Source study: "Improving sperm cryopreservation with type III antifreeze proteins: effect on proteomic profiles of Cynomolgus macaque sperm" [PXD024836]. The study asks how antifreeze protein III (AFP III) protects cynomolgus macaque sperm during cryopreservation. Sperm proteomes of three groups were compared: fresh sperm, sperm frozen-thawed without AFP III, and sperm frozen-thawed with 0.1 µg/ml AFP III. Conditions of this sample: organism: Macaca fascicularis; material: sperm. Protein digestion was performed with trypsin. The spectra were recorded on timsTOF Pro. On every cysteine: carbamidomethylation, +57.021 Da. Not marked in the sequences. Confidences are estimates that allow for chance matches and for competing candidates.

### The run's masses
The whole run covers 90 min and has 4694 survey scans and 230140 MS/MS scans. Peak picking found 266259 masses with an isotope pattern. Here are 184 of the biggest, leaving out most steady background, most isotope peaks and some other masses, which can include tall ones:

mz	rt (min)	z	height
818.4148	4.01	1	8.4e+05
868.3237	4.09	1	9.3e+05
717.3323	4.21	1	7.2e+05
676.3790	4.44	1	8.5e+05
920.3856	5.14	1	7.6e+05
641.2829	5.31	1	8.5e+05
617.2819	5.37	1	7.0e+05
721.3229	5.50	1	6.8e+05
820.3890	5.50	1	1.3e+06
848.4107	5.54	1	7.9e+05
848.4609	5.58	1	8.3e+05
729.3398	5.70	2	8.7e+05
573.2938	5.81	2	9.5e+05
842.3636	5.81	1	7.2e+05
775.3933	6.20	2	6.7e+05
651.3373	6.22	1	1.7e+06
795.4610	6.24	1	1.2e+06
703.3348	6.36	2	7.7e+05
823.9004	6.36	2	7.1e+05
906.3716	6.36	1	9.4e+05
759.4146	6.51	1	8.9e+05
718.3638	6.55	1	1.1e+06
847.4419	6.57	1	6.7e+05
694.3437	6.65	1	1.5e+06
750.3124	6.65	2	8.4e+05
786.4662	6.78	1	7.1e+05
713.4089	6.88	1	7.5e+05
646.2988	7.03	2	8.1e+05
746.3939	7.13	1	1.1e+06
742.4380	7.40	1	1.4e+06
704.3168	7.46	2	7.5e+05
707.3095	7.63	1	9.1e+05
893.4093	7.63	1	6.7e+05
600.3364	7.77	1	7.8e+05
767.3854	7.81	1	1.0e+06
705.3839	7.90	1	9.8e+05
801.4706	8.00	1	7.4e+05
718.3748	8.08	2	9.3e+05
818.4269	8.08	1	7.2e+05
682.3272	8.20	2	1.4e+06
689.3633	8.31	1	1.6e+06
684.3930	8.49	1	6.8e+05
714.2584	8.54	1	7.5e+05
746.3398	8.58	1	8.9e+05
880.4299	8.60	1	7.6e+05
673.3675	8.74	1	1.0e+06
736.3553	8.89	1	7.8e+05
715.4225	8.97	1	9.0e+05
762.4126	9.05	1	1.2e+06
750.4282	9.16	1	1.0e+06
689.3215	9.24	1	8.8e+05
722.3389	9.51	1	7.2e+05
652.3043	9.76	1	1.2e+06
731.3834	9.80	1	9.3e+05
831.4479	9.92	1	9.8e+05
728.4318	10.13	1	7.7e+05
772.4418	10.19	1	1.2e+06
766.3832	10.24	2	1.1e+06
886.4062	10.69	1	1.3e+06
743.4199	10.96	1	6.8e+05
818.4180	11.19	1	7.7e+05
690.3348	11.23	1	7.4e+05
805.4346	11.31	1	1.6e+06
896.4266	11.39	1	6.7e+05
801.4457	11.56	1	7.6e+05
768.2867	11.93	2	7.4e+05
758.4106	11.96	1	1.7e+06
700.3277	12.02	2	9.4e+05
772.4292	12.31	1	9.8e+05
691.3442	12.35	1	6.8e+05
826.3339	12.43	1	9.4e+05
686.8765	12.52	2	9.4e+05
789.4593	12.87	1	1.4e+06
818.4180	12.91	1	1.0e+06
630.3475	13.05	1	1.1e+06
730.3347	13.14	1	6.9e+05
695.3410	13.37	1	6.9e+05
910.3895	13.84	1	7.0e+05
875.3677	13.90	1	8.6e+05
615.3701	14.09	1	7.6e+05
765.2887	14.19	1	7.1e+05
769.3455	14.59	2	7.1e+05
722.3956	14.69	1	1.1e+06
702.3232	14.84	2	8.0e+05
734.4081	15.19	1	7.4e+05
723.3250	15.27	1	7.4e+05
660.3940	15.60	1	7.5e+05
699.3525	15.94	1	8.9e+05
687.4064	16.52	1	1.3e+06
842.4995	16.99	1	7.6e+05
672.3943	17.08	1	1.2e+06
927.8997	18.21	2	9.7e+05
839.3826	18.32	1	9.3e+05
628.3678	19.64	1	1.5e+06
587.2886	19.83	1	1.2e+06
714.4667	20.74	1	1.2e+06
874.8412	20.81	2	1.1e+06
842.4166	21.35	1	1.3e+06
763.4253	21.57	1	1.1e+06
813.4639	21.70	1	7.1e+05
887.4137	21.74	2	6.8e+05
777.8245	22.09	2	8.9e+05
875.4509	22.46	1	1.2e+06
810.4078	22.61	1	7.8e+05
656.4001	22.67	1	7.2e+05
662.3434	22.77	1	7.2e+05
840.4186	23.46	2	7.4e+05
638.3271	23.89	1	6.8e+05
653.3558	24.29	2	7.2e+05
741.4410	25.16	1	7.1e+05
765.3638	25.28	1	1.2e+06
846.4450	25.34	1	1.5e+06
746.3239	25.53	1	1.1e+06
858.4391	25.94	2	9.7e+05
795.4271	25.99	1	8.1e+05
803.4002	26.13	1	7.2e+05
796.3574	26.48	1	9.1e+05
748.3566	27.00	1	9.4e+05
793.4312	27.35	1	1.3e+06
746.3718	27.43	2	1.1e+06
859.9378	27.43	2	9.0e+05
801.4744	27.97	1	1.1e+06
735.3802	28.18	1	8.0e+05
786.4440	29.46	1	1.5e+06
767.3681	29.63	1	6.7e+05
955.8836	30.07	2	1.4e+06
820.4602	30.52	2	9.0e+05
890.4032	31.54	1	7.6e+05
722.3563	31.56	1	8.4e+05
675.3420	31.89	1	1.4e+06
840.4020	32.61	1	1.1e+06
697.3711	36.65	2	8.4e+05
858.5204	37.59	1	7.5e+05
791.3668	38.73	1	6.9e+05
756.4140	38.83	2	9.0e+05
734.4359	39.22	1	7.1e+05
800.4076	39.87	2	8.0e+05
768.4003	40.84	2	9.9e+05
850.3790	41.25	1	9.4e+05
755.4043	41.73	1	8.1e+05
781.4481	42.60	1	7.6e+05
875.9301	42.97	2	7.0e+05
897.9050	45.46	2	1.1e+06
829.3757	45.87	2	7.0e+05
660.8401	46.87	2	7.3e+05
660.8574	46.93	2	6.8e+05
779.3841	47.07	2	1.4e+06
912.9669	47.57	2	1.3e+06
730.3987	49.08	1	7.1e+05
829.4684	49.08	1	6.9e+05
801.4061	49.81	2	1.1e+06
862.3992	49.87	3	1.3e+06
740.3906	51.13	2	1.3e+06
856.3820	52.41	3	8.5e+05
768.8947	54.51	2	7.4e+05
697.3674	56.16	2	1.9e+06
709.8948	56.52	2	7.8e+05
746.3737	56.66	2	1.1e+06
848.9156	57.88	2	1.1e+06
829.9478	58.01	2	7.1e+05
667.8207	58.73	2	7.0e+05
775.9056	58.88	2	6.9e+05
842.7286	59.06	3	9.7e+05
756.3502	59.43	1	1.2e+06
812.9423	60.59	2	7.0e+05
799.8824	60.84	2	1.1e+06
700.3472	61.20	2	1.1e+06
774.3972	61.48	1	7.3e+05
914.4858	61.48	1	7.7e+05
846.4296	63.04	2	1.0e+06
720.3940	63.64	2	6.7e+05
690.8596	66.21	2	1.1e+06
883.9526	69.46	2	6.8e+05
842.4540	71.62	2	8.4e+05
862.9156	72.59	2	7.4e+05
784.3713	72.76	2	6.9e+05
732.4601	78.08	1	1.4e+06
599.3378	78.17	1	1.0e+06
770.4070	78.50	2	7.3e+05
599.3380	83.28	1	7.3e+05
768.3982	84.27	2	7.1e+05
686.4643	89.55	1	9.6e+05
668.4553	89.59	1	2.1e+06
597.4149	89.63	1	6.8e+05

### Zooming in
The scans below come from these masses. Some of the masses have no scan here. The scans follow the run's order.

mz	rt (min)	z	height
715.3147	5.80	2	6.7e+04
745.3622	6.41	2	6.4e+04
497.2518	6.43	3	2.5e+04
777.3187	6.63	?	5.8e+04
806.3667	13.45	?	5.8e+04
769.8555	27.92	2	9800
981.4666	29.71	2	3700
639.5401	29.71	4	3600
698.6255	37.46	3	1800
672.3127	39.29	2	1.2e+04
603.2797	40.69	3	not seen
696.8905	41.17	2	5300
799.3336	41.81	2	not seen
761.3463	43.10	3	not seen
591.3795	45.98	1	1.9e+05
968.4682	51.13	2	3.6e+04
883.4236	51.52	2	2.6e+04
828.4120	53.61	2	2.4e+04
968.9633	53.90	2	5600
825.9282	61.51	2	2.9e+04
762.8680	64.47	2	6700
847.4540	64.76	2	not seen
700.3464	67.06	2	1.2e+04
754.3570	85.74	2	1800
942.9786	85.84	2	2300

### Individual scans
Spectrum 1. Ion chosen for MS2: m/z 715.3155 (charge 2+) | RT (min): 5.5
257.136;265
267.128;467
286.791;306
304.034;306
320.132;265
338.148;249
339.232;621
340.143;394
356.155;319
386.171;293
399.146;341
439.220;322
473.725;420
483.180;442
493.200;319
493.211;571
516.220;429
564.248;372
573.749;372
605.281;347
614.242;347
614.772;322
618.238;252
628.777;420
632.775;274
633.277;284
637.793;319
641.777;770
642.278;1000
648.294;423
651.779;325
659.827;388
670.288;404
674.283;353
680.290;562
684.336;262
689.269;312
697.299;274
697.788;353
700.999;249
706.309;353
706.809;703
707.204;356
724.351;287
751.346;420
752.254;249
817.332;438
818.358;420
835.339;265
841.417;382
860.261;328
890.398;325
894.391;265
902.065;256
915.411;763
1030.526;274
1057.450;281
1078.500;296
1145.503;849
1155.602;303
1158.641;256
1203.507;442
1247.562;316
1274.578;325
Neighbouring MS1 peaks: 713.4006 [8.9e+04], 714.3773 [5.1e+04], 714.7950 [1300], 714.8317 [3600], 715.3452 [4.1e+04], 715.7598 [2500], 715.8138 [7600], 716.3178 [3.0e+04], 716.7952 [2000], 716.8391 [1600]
Possible identities:
#1 FHTEVHWHEAH (firm, 98%)
Ion assignments:
- y3 +EAH, 356.155
- y4 +H, 493.211
- y5++ +W, 340.143
- y7 +VH, 915.411
- y9 +TE, 1145.503
- y10++ +H, 641.777
- b6, 751.346
- b9 +WHE, 1203.507
- b10 +A, 1274.578
- b10++, 637.793
- y3-H2O, 338.148
- y9-H2O++, 564.248
- y10-H2O++, 632.775
- b2-H2O, 267.128
- b10-H2O++, 628.777
- a2, 257.136
- precursor-H2O++, 706.309
- precursor-NH3++, 706.809
- y10-H2O++ isotope, 633.277
- y10++ isotope, 642.278

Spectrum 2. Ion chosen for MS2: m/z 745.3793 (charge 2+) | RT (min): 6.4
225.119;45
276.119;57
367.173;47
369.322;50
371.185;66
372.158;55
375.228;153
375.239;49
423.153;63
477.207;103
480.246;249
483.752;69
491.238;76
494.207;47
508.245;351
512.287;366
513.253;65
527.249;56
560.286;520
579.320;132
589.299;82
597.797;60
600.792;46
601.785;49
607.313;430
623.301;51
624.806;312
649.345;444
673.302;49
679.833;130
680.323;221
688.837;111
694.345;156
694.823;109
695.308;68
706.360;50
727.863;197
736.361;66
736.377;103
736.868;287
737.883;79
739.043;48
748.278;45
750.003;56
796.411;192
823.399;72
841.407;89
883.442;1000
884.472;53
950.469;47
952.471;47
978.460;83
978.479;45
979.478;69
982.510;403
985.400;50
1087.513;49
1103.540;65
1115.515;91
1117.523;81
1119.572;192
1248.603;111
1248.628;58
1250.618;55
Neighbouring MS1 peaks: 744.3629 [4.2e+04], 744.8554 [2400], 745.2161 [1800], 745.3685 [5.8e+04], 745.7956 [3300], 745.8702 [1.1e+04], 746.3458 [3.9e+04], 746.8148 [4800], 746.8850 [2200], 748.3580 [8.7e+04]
Possible identities:
#1 LQEHVSFHHSIR (firm, 99%)
Ion assignments:
- y3 +SIR, 375.228
- y4 +H, 512.287
- y5 +H, 649.345
- y6 +F, 796.411
- y7 +S, 883.442
- y8 +V, 982.510
- y9 +H, 1119.572
- y9++, 560.286
- y10 +E, 1248.603
- y10++, 624.806
- y11++ +Q, 688.837
- b3 +LQE, 371.185
- b4 +H, 508.245
- b5 +V, 607.313
- b6 +S, 694.345
- b7 +F, 841.407
- b8 +H, 978.460
- b9 +H, 1115.515
- b10++ +S, 601.785
- y11-H2O++, 679.833
- y11-NH3++, 680.323
- b2-NH3, 225.119
- b5-H2O, 589.299
- b7-H2O, 823.399
- a5, 579.320
- a8, 950.469
- precursor-H2O++, 736.377
- precursor-NH3++, 736.868

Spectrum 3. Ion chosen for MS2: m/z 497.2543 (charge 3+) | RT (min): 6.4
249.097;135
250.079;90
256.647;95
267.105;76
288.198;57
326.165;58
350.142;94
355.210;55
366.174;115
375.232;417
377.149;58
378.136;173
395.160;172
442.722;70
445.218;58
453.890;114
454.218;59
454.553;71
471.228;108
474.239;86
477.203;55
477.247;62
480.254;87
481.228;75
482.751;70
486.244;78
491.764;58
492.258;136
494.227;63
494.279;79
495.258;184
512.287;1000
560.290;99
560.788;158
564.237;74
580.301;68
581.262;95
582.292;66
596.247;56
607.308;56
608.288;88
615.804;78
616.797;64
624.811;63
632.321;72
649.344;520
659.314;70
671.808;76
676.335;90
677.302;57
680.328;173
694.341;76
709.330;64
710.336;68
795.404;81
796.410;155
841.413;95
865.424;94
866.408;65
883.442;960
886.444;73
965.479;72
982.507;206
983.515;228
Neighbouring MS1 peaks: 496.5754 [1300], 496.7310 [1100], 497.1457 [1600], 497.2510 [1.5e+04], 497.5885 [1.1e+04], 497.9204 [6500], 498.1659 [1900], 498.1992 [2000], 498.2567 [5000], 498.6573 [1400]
The same neutral mass as scan 2, at another charge and at about the same time. Recurring here: that scan's y3, y4, y5, y6, y7, y8, y9++ and y10++.
Possible identities:
#1 LQEHVSFHHSIR (firm, 99%)
Ion assignments:
- y2 +IR, 288.198
- y3 +S, 375.232
- y4 +H, 512.287
- y4++, 256.647
- y5 +H, 649.344
- y6 +F, 796.410
- y7 +S, 883.442
- y8 +V, 982.507
- y8++, 491.764
- y9++ +H, 560.290
- y10++ +E, 624.811
- b5, 607.308
- b6 +S, 694.341
- b7 +F, 841.413
- y4-H2O, 494.279
- y4-NH3, 495.258
- y5-NH3, 632.321
- y7-H2O, 865.424
- y7-NH3, 866.408
- y8-NH3, 965.479
- y8-H2O++, 482.751
- y10-H2O++, 615.804
- y11-NH3++, 680.328
- b6-H2O, 676.335
- b8-NH3++, 481.228
- int EH-H2O, 249.097
- int EH, 267.105
- int EHV, 366.174
- int QEH-H2O, 377.149
- int QEH, 395.160
- int HVSF, 471.228
- int QEHV, 494.227
- y8 isotope, 983.515

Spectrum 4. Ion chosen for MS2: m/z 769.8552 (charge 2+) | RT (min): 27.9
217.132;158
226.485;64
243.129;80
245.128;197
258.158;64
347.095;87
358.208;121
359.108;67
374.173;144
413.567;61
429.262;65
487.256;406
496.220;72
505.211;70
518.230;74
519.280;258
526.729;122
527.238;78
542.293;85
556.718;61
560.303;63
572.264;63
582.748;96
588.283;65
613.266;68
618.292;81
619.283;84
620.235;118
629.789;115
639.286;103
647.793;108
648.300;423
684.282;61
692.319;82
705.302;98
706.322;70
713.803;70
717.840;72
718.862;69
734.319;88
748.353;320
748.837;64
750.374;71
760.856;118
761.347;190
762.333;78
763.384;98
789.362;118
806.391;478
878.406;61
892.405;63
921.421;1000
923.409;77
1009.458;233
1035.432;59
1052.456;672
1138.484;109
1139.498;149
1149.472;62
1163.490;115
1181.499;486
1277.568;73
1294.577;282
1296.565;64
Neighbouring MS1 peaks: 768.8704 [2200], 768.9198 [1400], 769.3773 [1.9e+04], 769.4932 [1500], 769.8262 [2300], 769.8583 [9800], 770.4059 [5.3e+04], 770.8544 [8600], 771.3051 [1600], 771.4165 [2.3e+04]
Possible identities:
#1 LMIEMDGTENK[Carbamyl]SK (fair, 80%)
Ion assignments:
- y4, 519.280
- y7 +GTE, 806.391
- y8 +D, 921.421
- y9 +M, 1052.456
- y9++, 526.729
- y10 +E, 1181.499
- y11 +I, 1294.577
- y11++, 647.793
- b2 +LM, 245.128
- b3 +I, 358.208
- b4 +E, 487.256
- b5 +M, 618.292
- y7-NH3, 789.362
- y9-NH3, 1035.432
- y10-H2O, 1163.490
- y10-NH3++, 582.748
- y11-NH3, 1277.568
- y11-NH3++, 639.286
- a2, 217.132
- precursor-H2O++, 760.856
- precursor-NH3++, 761.347
- int MIE, 374.173
- int MIEM, 505.211

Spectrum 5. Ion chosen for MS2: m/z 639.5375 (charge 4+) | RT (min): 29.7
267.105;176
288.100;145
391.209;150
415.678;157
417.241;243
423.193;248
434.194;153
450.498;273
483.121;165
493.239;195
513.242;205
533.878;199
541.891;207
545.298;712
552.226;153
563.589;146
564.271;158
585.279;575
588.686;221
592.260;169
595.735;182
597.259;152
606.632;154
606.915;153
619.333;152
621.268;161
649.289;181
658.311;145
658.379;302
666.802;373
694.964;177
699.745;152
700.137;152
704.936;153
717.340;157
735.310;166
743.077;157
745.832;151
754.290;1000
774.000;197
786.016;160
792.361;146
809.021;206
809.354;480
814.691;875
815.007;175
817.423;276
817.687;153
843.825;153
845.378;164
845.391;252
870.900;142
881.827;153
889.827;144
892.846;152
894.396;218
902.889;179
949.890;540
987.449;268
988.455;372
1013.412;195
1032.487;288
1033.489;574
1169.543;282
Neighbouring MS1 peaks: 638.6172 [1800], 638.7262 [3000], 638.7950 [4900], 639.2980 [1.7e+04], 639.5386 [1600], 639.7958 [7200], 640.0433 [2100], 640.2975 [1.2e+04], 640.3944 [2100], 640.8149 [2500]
Possible identities:
#1 ISDEHGIDPTGTYHGDSDLQLER (firm, 98%)
Ion assignments:
- y3 +LER, 417.241
- y4 +Q, 545.298
- y5 +L, 658.379
- y9, 1032.487
- y10 +H, 1169.543
- y10++, 585.279
- y11++ +Y, 666.802
- y12++ +T, 717.340
- y13++ +G, 745.832
- y15+++ +PT, 563.589
- y18++ +GID, 987.449
- y22+++, 814.691
- b8++, 434.194
- b6-H2O, 621.268
- int HGID, 423.193

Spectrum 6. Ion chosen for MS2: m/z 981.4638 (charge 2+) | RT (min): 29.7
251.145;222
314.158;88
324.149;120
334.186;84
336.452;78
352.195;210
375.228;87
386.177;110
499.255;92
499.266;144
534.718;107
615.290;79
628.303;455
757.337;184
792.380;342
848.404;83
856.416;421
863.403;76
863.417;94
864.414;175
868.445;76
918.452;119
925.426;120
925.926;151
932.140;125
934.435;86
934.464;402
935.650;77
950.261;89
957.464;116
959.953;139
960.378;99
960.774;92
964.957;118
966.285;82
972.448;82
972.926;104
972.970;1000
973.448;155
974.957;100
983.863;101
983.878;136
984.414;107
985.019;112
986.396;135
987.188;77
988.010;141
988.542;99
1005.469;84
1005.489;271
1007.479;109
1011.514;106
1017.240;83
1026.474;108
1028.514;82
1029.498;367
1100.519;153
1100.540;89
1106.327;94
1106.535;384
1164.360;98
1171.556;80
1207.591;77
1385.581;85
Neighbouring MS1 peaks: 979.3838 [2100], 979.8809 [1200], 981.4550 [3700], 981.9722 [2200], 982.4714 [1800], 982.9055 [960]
Possible identities:
#1 LHTFEEVTAAASNSETVR (good, 90%)
Ion assignments:
- y3 +TVR, 375.228
- y7, 792.380
- y8 +A, 863.417
- y9 +A, 934.464
- y10 +A, 1005.489
- y11 +T, 1106.535
- b2 +LH, 251.145
- b3 +T, 352.195
- b4 +F, 499.266
- b5 +E, 628.303
- b6 +E, 757.337
- b7 +V, 856.416
- b8 +T, 957.464
- b9 +A, 1028.514
- b3-H2O, 334.186
- precursor-NH3++, 972.970
- int HTF, 386.177

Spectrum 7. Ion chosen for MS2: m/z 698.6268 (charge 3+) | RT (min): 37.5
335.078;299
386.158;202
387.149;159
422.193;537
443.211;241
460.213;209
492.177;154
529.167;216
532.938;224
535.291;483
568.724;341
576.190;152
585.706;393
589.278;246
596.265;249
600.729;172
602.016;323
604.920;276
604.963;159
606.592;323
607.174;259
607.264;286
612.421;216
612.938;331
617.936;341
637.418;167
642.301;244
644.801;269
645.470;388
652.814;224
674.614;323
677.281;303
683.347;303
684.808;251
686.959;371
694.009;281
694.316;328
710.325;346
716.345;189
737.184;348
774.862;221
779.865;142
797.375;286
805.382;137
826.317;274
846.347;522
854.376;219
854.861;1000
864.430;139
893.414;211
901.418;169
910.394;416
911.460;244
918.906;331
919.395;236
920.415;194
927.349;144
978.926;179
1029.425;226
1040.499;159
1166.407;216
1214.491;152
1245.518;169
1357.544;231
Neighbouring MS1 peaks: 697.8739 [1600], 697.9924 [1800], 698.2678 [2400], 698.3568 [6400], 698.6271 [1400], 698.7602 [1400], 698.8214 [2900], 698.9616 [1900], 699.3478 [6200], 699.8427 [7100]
Possible identities:
#1 EEQCQDHQELDFISGMK (fair, 70%)
Ion assignments:
- y5, 535.291
- y7 +DF, 797.375
- y11++, 652.814
- y12++ +D, 710.325
- y14++ +CQ, 854.376
- b3 +EEQ, 387.149
- b4-H2O, 529.167
- b9-H2O, 1166.407

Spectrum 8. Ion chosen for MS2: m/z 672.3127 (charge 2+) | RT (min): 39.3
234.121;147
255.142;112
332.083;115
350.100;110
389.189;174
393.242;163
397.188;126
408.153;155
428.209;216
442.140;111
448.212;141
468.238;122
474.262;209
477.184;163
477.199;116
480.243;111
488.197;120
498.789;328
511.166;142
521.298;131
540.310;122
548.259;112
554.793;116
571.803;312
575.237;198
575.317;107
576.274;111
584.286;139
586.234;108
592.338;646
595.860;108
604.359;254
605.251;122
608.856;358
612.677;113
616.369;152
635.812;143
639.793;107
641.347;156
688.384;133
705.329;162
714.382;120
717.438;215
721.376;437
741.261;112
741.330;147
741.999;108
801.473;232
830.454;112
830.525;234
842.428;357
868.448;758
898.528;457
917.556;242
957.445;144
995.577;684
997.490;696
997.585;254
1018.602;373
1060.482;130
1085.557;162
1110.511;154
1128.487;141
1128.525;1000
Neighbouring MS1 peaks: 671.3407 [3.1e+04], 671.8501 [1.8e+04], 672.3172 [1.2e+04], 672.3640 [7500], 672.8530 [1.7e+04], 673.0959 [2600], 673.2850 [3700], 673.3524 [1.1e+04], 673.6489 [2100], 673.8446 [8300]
Possible identities:
#1 SQMEFEAQVFK (firm, 99%)
Ion assignments:
- y3 +VFK, 393.242
- y4 +Q, 521.298
- y5 +A, 592.338
- y6 +E, 721.376
- y7 +F, 868.448
- y8 +E, 997.490
- y9 +M, 1128.525
- y5-NH3, 575.317
- y9-H2O, 1110.511
- int MEF, 408.153
Probable second peptide in the scan: GAPTTSLISVAVTK [z=2] - b5 428.209, y6 604.359, y7 717.438, y8 830.525, y9 917.556, y10 1018.602

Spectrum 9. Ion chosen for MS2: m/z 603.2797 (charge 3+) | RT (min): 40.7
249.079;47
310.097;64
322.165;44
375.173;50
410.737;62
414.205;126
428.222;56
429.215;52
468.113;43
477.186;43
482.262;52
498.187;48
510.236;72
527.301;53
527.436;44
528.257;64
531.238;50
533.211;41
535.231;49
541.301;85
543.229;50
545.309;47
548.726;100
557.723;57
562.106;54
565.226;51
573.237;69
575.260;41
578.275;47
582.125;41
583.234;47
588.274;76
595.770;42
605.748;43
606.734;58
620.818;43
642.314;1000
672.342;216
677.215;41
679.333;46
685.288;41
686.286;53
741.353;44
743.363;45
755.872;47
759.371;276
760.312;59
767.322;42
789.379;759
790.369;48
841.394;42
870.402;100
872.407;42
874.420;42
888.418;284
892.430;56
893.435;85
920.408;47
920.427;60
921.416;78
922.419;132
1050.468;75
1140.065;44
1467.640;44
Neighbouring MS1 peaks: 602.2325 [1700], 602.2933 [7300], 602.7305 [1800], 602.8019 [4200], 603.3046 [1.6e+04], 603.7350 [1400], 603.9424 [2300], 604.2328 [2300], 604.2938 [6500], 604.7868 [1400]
Possible identities:
#1 REQLDFMESMLSHGK (firm, 99%)
Ion assignments:
- y4, 428.222
- y5 +L, 541.301
- y6 +M, 672.342
- y7 +S, 759.371
- y8 +E, 888.418
- y9++ +M, 510.236
- b3 +REQ, 414.205
- b5 +LD, 642.314
- b6 +F, 789.379
- b7 +M, 920.427
- b12, 1467.640
- y7-H2O, 741.353
- y8-H2O, 870.402
- y10-NH3++, 575.260
- a7, 892.430

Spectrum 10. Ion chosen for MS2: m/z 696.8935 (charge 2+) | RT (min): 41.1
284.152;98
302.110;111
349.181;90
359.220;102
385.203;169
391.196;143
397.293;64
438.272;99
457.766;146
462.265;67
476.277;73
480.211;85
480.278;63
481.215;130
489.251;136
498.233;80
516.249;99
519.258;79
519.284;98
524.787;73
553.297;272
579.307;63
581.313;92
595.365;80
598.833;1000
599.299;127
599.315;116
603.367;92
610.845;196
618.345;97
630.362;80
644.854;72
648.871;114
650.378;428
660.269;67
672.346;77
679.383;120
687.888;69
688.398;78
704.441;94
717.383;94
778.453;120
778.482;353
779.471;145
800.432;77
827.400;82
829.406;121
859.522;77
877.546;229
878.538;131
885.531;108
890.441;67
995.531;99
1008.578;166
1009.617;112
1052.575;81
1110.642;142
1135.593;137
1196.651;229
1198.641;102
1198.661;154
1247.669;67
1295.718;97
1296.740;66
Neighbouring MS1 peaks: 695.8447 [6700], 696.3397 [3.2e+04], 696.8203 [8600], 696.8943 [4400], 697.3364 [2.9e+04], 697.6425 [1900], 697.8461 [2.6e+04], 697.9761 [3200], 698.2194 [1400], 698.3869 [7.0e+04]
Possible identities:
#1 PVSTMVKGLYGIK (firm, 99%)
Ion assignments:
- y4, 480.278
- y6 +GL, 650.378
- y7 +K, 778.482
- y8 +V, 877.546
- y9 +M, 1008.578
- y11 +ST, 1196.651
- y11++, 598.833
- y12 +V, 1295.718
- b3 +PVS, 284.152
- b4 +T, 385.203
- b5 +M, 516.249
- b8 +VKG, 800.432
- y4-H2O, 462.265
- b5-H2O, 498.233
- precursor-H2O++, 687.888
- precursor-NH3++, 688.398
- int GLYG, 391.196

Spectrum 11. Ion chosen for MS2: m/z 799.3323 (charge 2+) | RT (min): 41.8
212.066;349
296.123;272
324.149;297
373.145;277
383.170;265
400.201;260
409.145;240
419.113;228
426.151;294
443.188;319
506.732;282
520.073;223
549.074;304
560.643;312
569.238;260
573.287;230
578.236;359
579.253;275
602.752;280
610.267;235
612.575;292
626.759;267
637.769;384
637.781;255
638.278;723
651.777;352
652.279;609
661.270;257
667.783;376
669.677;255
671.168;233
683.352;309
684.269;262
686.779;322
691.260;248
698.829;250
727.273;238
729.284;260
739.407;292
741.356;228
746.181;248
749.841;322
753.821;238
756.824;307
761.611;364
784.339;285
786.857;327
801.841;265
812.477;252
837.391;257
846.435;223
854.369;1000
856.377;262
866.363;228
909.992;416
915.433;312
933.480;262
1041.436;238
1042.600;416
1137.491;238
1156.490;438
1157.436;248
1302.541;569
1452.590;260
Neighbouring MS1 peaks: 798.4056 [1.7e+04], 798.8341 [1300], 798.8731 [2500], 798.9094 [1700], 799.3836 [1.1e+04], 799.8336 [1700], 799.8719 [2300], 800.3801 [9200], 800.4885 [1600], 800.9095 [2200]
Possible identities: no peptide assigned

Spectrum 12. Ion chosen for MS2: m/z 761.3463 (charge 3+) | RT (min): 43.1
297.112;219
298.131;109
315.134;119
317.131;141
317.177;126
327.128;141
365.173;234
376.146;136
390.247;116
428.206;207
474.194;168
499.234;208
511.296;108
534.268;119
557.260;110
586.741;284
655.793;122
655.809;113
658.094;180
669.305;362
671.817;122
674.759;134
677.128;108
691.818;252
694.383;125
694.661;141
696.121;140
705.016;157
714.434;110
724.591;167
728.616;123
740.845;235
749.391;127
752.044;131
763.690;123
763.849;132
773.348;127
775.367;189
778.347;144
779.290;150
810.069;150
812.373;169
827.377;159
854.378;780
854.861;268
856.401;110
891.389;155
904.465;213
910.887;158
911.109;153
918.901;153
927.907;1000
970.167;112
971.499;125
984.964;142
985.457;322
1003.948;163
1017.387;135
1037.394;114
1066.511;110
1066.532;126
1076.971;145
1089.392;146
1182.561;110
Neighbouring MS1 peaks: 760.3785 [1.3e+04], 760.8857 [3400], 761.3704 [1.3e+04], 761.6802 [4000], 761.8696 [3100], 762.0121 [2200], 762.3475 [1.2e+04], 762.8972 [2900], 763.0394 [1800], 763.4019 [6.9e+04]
Possible identities:
#1 EGQIFYYAEDYHQQYLSK (good, 90%)
Ion assignments:
- y8, 1066.532
- y10++ +ED, 655.809
- y13++ +YYA, 854.378
- y14++ +F, 927.907
- b3 +EGQ, 315.134
- b4 +I, 428.206
- y6-NH3, 749.391
- y12-H2O++, 763.849
- y14-H2O++, 918.901

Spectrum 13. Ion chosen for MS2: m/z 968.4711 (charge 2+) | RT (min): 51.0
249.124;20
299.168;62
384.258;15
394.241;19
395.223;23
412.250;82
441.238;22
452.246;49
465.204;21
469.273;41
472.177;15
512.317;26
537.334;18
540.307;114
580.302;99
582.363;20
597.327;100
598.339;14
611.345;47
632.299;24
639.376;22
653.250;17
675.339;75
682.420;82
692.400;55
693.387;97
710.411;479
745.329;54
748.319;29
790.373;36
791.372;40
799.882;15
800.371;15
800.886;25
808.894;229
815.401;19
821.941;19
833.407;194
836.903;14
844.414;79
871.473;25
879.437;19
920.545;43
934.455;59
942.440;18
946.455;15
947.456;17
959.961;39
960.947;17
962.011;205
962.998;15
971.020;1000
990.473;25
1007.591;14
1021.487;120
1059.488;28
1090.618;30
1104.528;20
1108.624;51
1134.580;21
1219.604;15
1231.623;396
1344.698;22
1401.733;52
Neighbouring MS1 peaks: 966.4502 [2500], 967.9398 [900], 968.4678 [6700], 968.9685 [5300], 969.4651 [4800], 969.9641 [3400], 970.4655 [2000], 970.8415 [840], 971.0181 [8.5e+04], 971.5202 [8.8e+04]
Possible identities:
#1 TFAPNTSLNSLDPICSAK (good, 90%)
Ion assignments:
- y4, 465.204
- y6 +PI, 675.339
- y7 +D, 790.373
- y9 +SL, 990.473
- y10 +N, 1104.528
- y15++, 808.894
- y16++ +A, 844.414
- b2 +TF, 249.124
- b6, 632.299
- b9 +SLN, 946.455
- y15-H2O++, 799.882
- y15-NH3++, 800.371
- precursor-NH3++, 959.961
- b9 isotope, 947.456

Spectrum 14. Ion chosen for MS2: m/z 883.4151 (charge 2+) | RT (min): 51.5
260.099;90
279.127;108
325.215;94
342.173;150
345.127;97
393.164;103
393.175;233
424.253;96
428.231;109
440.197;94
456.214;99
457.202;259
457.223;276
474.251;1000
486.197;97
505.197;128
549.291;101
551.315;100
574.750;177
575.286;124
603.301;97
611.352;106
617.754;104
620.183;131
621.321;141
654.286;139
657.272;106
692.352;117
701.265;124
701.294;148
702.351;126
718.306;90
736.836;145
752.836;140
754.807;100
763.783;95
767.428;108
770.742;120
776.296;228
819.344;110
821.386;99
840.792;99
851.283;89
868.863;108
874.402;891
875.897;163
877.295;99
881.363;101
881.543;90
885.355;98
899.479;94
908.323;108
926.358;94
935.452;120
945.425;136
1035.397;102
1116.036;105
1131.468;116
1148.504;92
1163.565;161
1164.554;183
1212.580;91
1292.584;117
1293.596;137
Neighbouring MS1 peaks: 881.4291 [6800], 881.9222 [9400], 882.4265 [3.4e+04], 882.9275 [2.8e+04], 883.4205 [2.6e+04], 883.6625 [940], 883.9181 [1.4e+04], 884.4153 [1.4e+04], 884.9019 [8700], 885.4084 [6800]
Possible identities:
#1 QMTIEDLNEAFPETK (firm, 99%)
Ion assignments:
- y4, 474.251
- y5 +F, 621.321
- y6 +A, 692.352
- y8 +NE, 935.452
- y10 +DL, 1163.565
- b6, 718.306
- b8 +LN, 945.425
- b11 +EAF, 1292.584
- y4-NH3, 457.223
- b6-NH3, 701.294
- precursor-H2O++, 874.402
- b11 isotope, 1293.596

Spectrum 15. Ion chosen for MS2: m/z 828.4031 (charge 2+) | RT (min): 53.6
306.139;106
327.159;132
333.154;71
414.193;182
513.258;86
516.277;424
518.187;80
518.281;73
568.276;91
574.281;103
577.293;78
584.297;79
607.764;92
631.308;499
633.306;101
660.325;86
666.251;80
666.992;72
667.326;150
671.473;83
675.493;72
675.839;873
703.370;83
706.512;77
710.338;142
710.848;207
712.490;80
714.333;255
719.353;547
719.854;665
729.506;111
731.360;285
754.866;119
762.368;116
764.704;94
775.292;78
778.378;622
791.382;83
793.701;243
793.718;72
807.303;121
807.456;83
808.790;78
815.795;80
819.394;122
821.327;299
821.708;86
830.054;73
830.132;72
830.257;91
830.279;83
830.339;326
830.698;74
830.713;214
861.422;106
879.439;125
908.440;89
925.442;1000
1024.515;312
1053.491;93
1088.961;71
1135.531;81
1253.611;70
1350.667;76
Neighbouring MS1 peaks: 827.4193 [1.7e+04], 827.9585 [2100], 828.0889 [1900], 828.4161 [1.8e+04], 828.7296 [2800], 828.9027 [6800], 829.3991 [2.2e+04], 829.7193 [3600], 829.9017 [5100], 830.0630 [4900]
Possible identities:
#1 HVYTMVFFISFQH (speculative, 25%)
Ion assignments:
- y5, 631.308
- y6 +F, 778.378
- y7 +F, 925.442
- y8 +V, 1024.515
- y11++ +YTM, 710.338
- b6, 731.360
- b8++ +FF, 513.258
- y7-NH3, 908.440
- precursor-H2O++, 819.394

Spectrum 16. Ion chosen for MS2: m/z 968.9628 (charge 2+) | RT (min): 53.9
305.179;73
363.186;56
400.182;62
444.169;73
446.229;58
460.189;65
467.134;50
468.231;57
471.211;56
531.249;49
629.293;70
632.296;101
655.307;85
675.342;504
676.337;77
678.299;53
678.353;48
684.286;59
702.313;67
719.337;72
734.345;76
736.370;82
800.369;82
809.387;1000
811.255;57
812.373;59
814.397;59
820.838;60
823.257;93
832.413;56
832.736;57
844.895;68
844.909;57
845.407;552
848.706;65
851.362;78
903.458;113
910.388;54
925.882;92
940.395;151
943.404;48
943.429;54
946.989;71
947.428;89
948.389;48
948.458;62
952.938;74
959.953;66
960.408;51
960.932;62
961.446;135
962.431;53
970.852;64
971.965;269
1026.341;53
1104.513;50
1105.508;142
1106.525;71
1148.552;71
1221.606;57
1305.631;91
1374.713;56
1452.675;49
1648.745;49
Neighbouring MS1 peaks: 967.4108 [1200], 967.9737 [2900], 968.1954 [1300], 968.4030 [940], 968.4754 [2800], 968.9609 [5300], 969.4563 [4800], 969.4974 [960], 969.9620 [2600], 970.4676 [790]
Against scan 13, this peptide measures about 0.98 Da heavier. Shared peaks include scan 13's b6 and y6. Shifted by that mass, divided by the ion's charge: that scan's b9 to 947.428, y10 to 1105.508, y15++ to 809.387, y16++ to 844.909.
Possible identities:
#1 TFAPNTSLN[Deamidated]SLDPICSAK (firm, 98%)
Ion assignments:
- y3 +SAK, 305.179
- y6 +PIC, 675.342
- y8 +LD, 903.458
- y10 +N[Deamidated]S, 1105.508
- y12 +SL, 1305.631
- y15++ +PNT, 809.387
- y16++ +A, 844.909
- b5, 531.249
- b6 +T, 632.296
- b7 +S, 719.337
- b8 +L, 832.413
- b9 +N[Deamidated], 947.428
- y15-H2O++, 800.369
- b7-NH3, 702.313
- b8-H2O, 814.397
- precursor-H2O++, 959.953
- int PNTS, 400.182

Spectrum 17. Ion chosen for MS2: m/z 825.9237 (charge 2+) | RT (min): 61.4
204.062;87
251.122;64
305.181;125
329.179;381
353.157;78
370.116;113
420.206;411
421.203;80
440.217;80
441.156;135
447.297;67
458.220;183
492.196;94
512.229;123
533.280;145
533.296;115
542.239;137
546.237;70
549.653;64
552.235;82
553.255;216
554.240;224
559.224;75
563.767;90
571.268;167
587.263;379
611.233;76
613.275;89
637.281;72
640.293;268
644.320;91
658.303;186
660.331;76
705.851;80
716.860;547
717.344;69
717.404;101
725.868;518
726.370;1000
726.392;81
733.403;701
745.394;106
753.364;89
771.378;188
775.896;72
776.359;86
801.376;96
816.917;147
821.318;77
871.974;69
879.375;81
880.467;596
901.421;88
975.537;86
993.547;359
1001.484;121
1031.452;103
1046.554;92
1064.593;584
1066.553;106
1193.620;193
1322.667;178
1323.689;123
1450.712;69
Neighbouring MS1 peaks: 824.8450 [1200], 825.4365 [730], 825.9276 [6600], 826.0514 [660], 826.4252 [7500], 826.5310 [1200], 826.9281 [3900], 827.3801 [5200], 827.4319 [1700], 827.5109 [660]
Possible identities:
#1 TVQEEALFTVLDASK (firm, 99%)
Ion assignments:
- y3 +ASK, 305.181
- y4 +D, 420.206
- y5 +L, 533.296
- y7 +TV, 733.403
- y8 +F, 880.467
- y9 +L, 993.547
- y10 +A, 1064.593
- y11 +E, 1193.620
- y12 +E, 1322.667
- y13 +Q, 1450.712
- y13++, 725.868
- b3 +TVQ, 329.179
- b4 +E, 458.220
- b5 +E, 587.263
- b6 +A, 658.303
- b7 +L, 771.378
- y9-H2O, 975.537
- y13-H2O++, 716.860
- y13-NH3++, 717.344
- b4-H2O, 440.217
- b6-H2O, 640.293
- b7-H2O, 753.364
- b8-NH3, 901.421
- b9-H2O, 1001.484
- precursor-H2O++, 816.917

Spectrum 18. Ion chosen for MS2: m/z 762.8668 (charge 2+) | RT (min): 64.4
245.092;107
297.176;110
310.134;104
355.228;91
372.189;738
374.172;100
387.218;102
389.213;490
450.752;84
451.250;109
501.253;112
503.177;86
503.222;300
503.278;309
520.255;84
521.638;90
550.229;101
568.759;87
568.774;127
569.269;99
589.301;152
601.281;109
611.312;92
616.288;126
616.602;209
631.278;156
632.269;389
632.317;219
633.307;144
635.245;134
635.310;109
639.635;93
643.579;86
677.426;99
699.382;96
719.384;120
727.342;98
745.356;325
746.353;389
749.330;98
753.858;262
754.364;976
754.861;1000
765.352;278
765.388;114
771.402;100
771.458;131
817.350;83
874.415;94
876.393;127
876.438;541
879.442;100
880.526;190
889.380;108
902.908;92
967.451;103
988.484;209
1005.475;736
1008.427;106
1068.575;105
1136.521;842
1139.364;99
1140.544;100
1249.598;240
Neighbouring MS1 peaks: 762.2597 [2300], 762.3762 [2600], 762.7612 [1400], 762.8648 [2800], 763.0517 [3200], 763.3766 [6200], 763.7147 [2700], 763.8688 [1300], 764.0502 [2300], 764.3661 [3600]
Possible identities:
#1 QFLMEIMEINEK (firm, 99%)
Ion assignments:
- y4, 503.278
- y5 +E, 632.317
- y7 +IM, 876.438
- y8 +E, 1005.475
- y9 +M, 1136.521
- y9++, 568.774
- b3 +QFL, 389.213
- b4 +M, 520.255
- b10, 1249.598
- b3-NH3, 372.189
- b4-NH3, 503.222
- b5-H2O, 631.278
- b5-NH3, 632.269
- b6-NH3, 745.356
- b7-NH3, 876.393
- precursor-H2O++, 753.858
- precursor-NH3++, 754.364
- int LME, 374.172
- precursor-NH3++ isotope, 754.861

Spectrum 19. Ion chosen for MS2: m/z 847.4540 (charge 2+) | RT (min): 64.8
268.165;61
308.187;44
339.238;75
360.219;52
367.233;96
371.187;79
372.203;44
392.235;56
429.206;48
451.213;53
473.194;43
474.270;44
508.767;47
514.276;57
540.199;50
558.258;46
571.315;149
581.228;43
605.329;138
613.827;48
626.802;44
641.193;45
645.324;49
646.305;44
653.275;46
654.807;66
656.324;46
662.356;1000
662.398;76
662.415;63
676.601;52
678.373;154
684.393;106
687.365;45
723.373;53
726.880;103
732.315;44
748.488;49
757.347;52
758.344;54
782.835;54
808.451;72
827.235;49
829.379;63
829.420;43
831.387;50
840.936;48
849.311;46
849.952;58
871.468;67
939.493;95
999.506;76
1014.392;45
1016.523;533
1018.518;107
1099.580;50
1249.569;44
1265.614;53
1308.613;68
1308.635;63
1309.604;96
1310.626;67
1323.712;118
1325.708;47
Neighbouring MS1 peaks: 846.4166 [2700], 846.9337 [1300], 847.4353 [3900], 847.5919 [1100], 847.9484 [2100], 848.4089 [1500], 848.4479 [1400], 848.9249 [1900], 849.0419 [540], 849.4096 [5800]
Possible identities:
#1 LQEPPIPGWAGYLPR (fair, 80%)
Ion assignments:
- y5, 605.329
- y9, 1016.523
- y9++, 508.767
- y11++ +PI, 613.827
- y12 +P, 1323.712
- y12++, 662.356
- y13++ +E, 726.880
- b3 +LQE, 371.187
- b6 +PPI, 678.373
- b9 +PGW, 1018.518
- y9-NH3, 999.506
- b4-NH3, 451.213

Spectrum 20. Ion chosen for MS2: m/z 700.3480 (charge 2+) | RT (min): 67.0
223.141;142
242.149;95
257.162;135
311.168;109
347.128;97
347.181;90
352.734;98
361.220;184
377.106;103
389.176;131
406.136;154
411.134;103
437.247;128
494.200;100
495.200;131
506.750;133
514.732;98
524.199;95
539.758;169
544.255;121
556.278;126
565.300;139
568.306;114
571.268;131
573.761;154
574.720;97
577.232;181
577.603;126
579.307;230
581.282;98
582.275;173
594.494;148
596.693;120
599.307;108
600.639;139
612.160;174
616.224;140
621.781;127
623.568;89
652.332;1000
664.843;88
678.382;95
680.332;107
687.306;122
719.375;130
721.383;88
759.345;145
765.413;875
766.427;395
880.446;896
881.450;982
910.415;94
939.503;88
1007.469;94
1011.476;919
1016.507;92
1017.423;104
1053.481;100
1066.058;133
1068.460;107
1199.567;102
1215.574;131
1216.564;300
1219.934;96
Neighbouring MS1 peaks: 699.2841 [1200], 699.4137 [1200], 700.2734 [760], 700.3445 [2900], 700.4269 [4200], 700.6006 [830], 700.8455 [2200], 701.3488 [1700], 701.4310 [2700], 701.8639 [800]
Possible identities:
#1 ALGFMDLSQYVR (firm, 99%)
Ion assignments:
- y3 +YVR, 437.247
- y4 +Q, 565.300
- y5 +S, 652.332
- y6 +L, 765.413
- y7 +D, 880.446
- y8 +M, 1011.476
- y10 +GF, 1215.574
- y11++ +L, 664.843
- b3 +ALG, 242.149
- y2-NH3, 257.162
- y9-NH3++, 571.268
- y7 isotope, 881.450

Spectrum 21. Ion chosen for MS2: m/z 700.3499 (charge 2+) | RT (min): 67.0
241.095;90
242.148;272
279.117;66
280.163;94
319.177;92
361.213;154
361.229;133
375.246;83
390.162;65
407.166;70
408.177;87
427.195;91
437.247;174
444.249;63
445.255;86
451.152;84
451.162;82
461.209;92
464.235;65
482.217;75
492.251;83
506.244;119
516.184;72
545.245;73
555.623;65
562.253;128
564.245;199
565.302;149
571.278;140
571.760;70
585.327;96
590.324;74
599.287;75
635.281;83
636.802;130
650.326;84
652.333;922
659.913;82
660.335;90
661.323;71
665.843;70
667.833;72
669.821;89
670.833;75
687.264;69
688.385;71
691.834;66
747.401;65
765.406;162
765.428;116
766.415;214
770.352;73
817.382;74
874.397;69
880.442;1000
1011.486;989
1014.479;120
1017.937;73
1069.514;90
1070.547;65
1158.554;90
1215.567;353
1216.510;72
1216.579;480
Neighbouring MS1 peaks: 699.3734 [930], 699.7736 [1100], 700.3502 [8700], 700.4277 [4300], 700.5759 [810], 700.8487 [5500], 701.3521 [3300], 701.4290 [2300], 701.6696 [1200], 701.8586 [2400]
The same precursor as scan 20 and at about the same time. Shared peaks include that scan's b3, y3, y4, y5, y6, y7, y8 and y10.
Possible identities:
#1 ALGFMDLSQYVR (firm, 99%)
Ion assignments:
- y3 +YVR, 437.247
- y4 +Q, 565.302
- y5 +S, 652.333
- y6 +L, 765.428
- y7 +D, 880.442
- y8 +M, 1011.486
- y8++, 506.244
- y9 +F, 1158.554
- y10 +G, 1215.567
- b3 +ALG, 242.148
- b6 +FMD, 635.281
- y6-H2O, 747.401
- y10-H2O++, 599.287
- b8-H2O, 817.382
- precursor-NH3++, 691.834
- int GFMD, 451.162
- y10 isotope, 1216.579

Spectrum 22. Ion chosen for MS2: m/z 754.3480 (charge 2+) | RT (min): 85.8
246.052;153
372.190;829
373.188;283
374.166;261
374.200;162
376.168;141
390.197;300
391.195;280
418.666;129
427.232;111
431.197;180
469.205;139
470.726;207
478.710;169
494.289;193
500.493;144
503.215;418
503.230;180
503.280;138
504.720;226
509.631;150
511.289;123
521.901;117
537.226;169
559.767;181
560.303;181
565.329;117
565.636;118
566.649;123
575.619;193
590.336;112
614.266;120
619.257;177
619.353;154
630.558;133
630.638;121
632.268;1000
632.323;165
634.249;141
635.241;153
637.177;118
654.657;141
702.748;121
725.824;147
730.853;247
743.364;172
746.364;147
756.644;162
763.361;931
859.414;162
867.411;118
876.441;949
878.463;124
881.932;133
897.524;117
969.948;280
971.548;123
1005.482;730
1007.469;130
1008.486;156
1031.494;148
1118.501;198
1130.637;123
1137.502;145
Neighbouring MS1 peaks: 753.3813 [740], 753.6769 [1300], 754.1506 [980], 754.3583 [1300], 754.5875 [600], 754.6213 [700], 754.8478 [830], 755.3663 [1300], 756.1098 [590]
Against scan 18, this peptide measures about 17.04 Da lighter. Recurring here: scan 18's y4, y5, y7 and y8.
Possible identities:
#1 [Gln->pyro-Glu]-QFLMEIMEINEK (good, 90%)
Ion assignments:
- y3 +NEK, 390.197
- y4 +I, 503.280
- y5 +E, 632.323
- y6 +M, 763.361
- y7 +I, 876.441
- y8 +E, 1005.482
- b3 +[Gln->pyro-Glu]-QFL, 372.190
- b4 +M, 503.230
- b5 +E, 632.268
- y7-NH3, 859.414
- y9-H2O++, 559.767
- b5-H2O, 614.266
- int EIME, 503.215

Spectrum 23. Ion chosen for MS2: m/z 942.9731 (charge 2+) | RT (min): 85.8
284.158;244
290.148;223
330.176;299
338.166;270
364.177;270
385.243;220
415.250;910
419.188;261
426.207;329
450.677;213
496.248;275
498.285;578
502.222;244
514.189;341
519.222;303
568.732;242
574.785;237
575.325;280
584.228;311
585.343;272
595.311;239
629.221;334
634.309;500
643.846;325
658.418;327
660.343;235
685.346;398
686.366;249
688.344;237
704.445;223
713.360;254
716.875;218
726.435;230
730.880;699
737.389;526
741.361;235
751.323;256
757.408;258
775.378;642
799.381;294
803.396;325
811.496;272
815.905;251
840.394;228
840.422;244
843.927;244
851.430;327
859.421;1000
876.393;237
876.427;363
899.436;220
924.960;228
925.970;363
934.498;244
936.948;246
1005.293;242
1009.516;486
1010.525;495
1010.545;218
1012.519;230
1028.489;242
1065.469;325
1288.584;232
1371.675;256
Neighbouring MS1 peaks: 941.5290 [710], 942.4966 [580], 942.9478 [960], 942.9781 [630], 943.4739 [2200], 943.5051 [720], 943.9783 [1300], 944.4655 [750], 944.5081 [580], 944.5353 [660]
Possible identities:
#1 STLITDGSTPINLFSTAF (good, 90%)
Ion assignments:
- y3 +TAF, 338.166
- y6 +LFS, 685.346
- y7 +N, 799.381
- y9 +PI, 1009.516
- b4, 415.250
- b7 +TDG, 688.344
- b8 +S, 775.378
- b9 +T, 876.427
- b3-H2O, 284.158
- b5-H2O, 498.285
- y9 isotope, 1010.525

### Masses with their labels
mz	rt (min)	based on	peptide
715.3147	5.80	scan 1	FHTEVHWHEAH
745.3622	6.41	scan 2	LQEHVSFHHSIR
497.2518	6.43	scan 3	LQEHVSFHHSIR
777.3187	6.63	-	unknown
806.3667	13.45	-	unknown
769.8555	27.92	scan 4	LMIEMDGTENK[Carbamyl]SK (uncertain)
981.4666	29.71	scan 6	LHTFEEVTAAASNSETVR
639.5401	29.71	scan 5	ISDEHGIDPTGTYHGDSDLQLER
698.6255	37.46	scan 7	EEQCQDHQELDFISGMK (uncertain)
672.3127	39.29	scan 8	SQMEFEAQVFK
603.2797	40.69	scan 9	REQLDFMESMLSHGK
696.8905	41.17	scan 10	PVSTMVKGLYGIK
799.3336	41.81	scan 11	unknown
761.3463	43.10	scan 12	EGQIFYYAEDYHQQYLSK
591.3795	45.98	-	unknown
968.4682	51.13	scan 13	TFAPNTSLNSLDPICSAK
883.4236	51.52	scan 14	QMTIEDLNEAFPETK
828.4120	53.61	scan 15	HVYTMVFFISFQH (only a guess)
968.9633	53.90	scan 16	TFAPNTSLN[Deamidated]SLDPICSAK
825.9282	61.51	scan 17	TVQEEALFTVLDASK
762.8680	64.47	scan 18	QFLMEIMEINEK
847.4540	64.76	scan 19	LQEPPIPGWAGYLPR (uncertain)
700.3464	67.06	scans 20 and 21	ALGFMDLSQYVR
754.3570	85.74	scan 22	[Gln->pyro-Glu]-QFLMEIMEINEK
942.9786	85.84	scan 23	STLITDGSTPINLFSTAF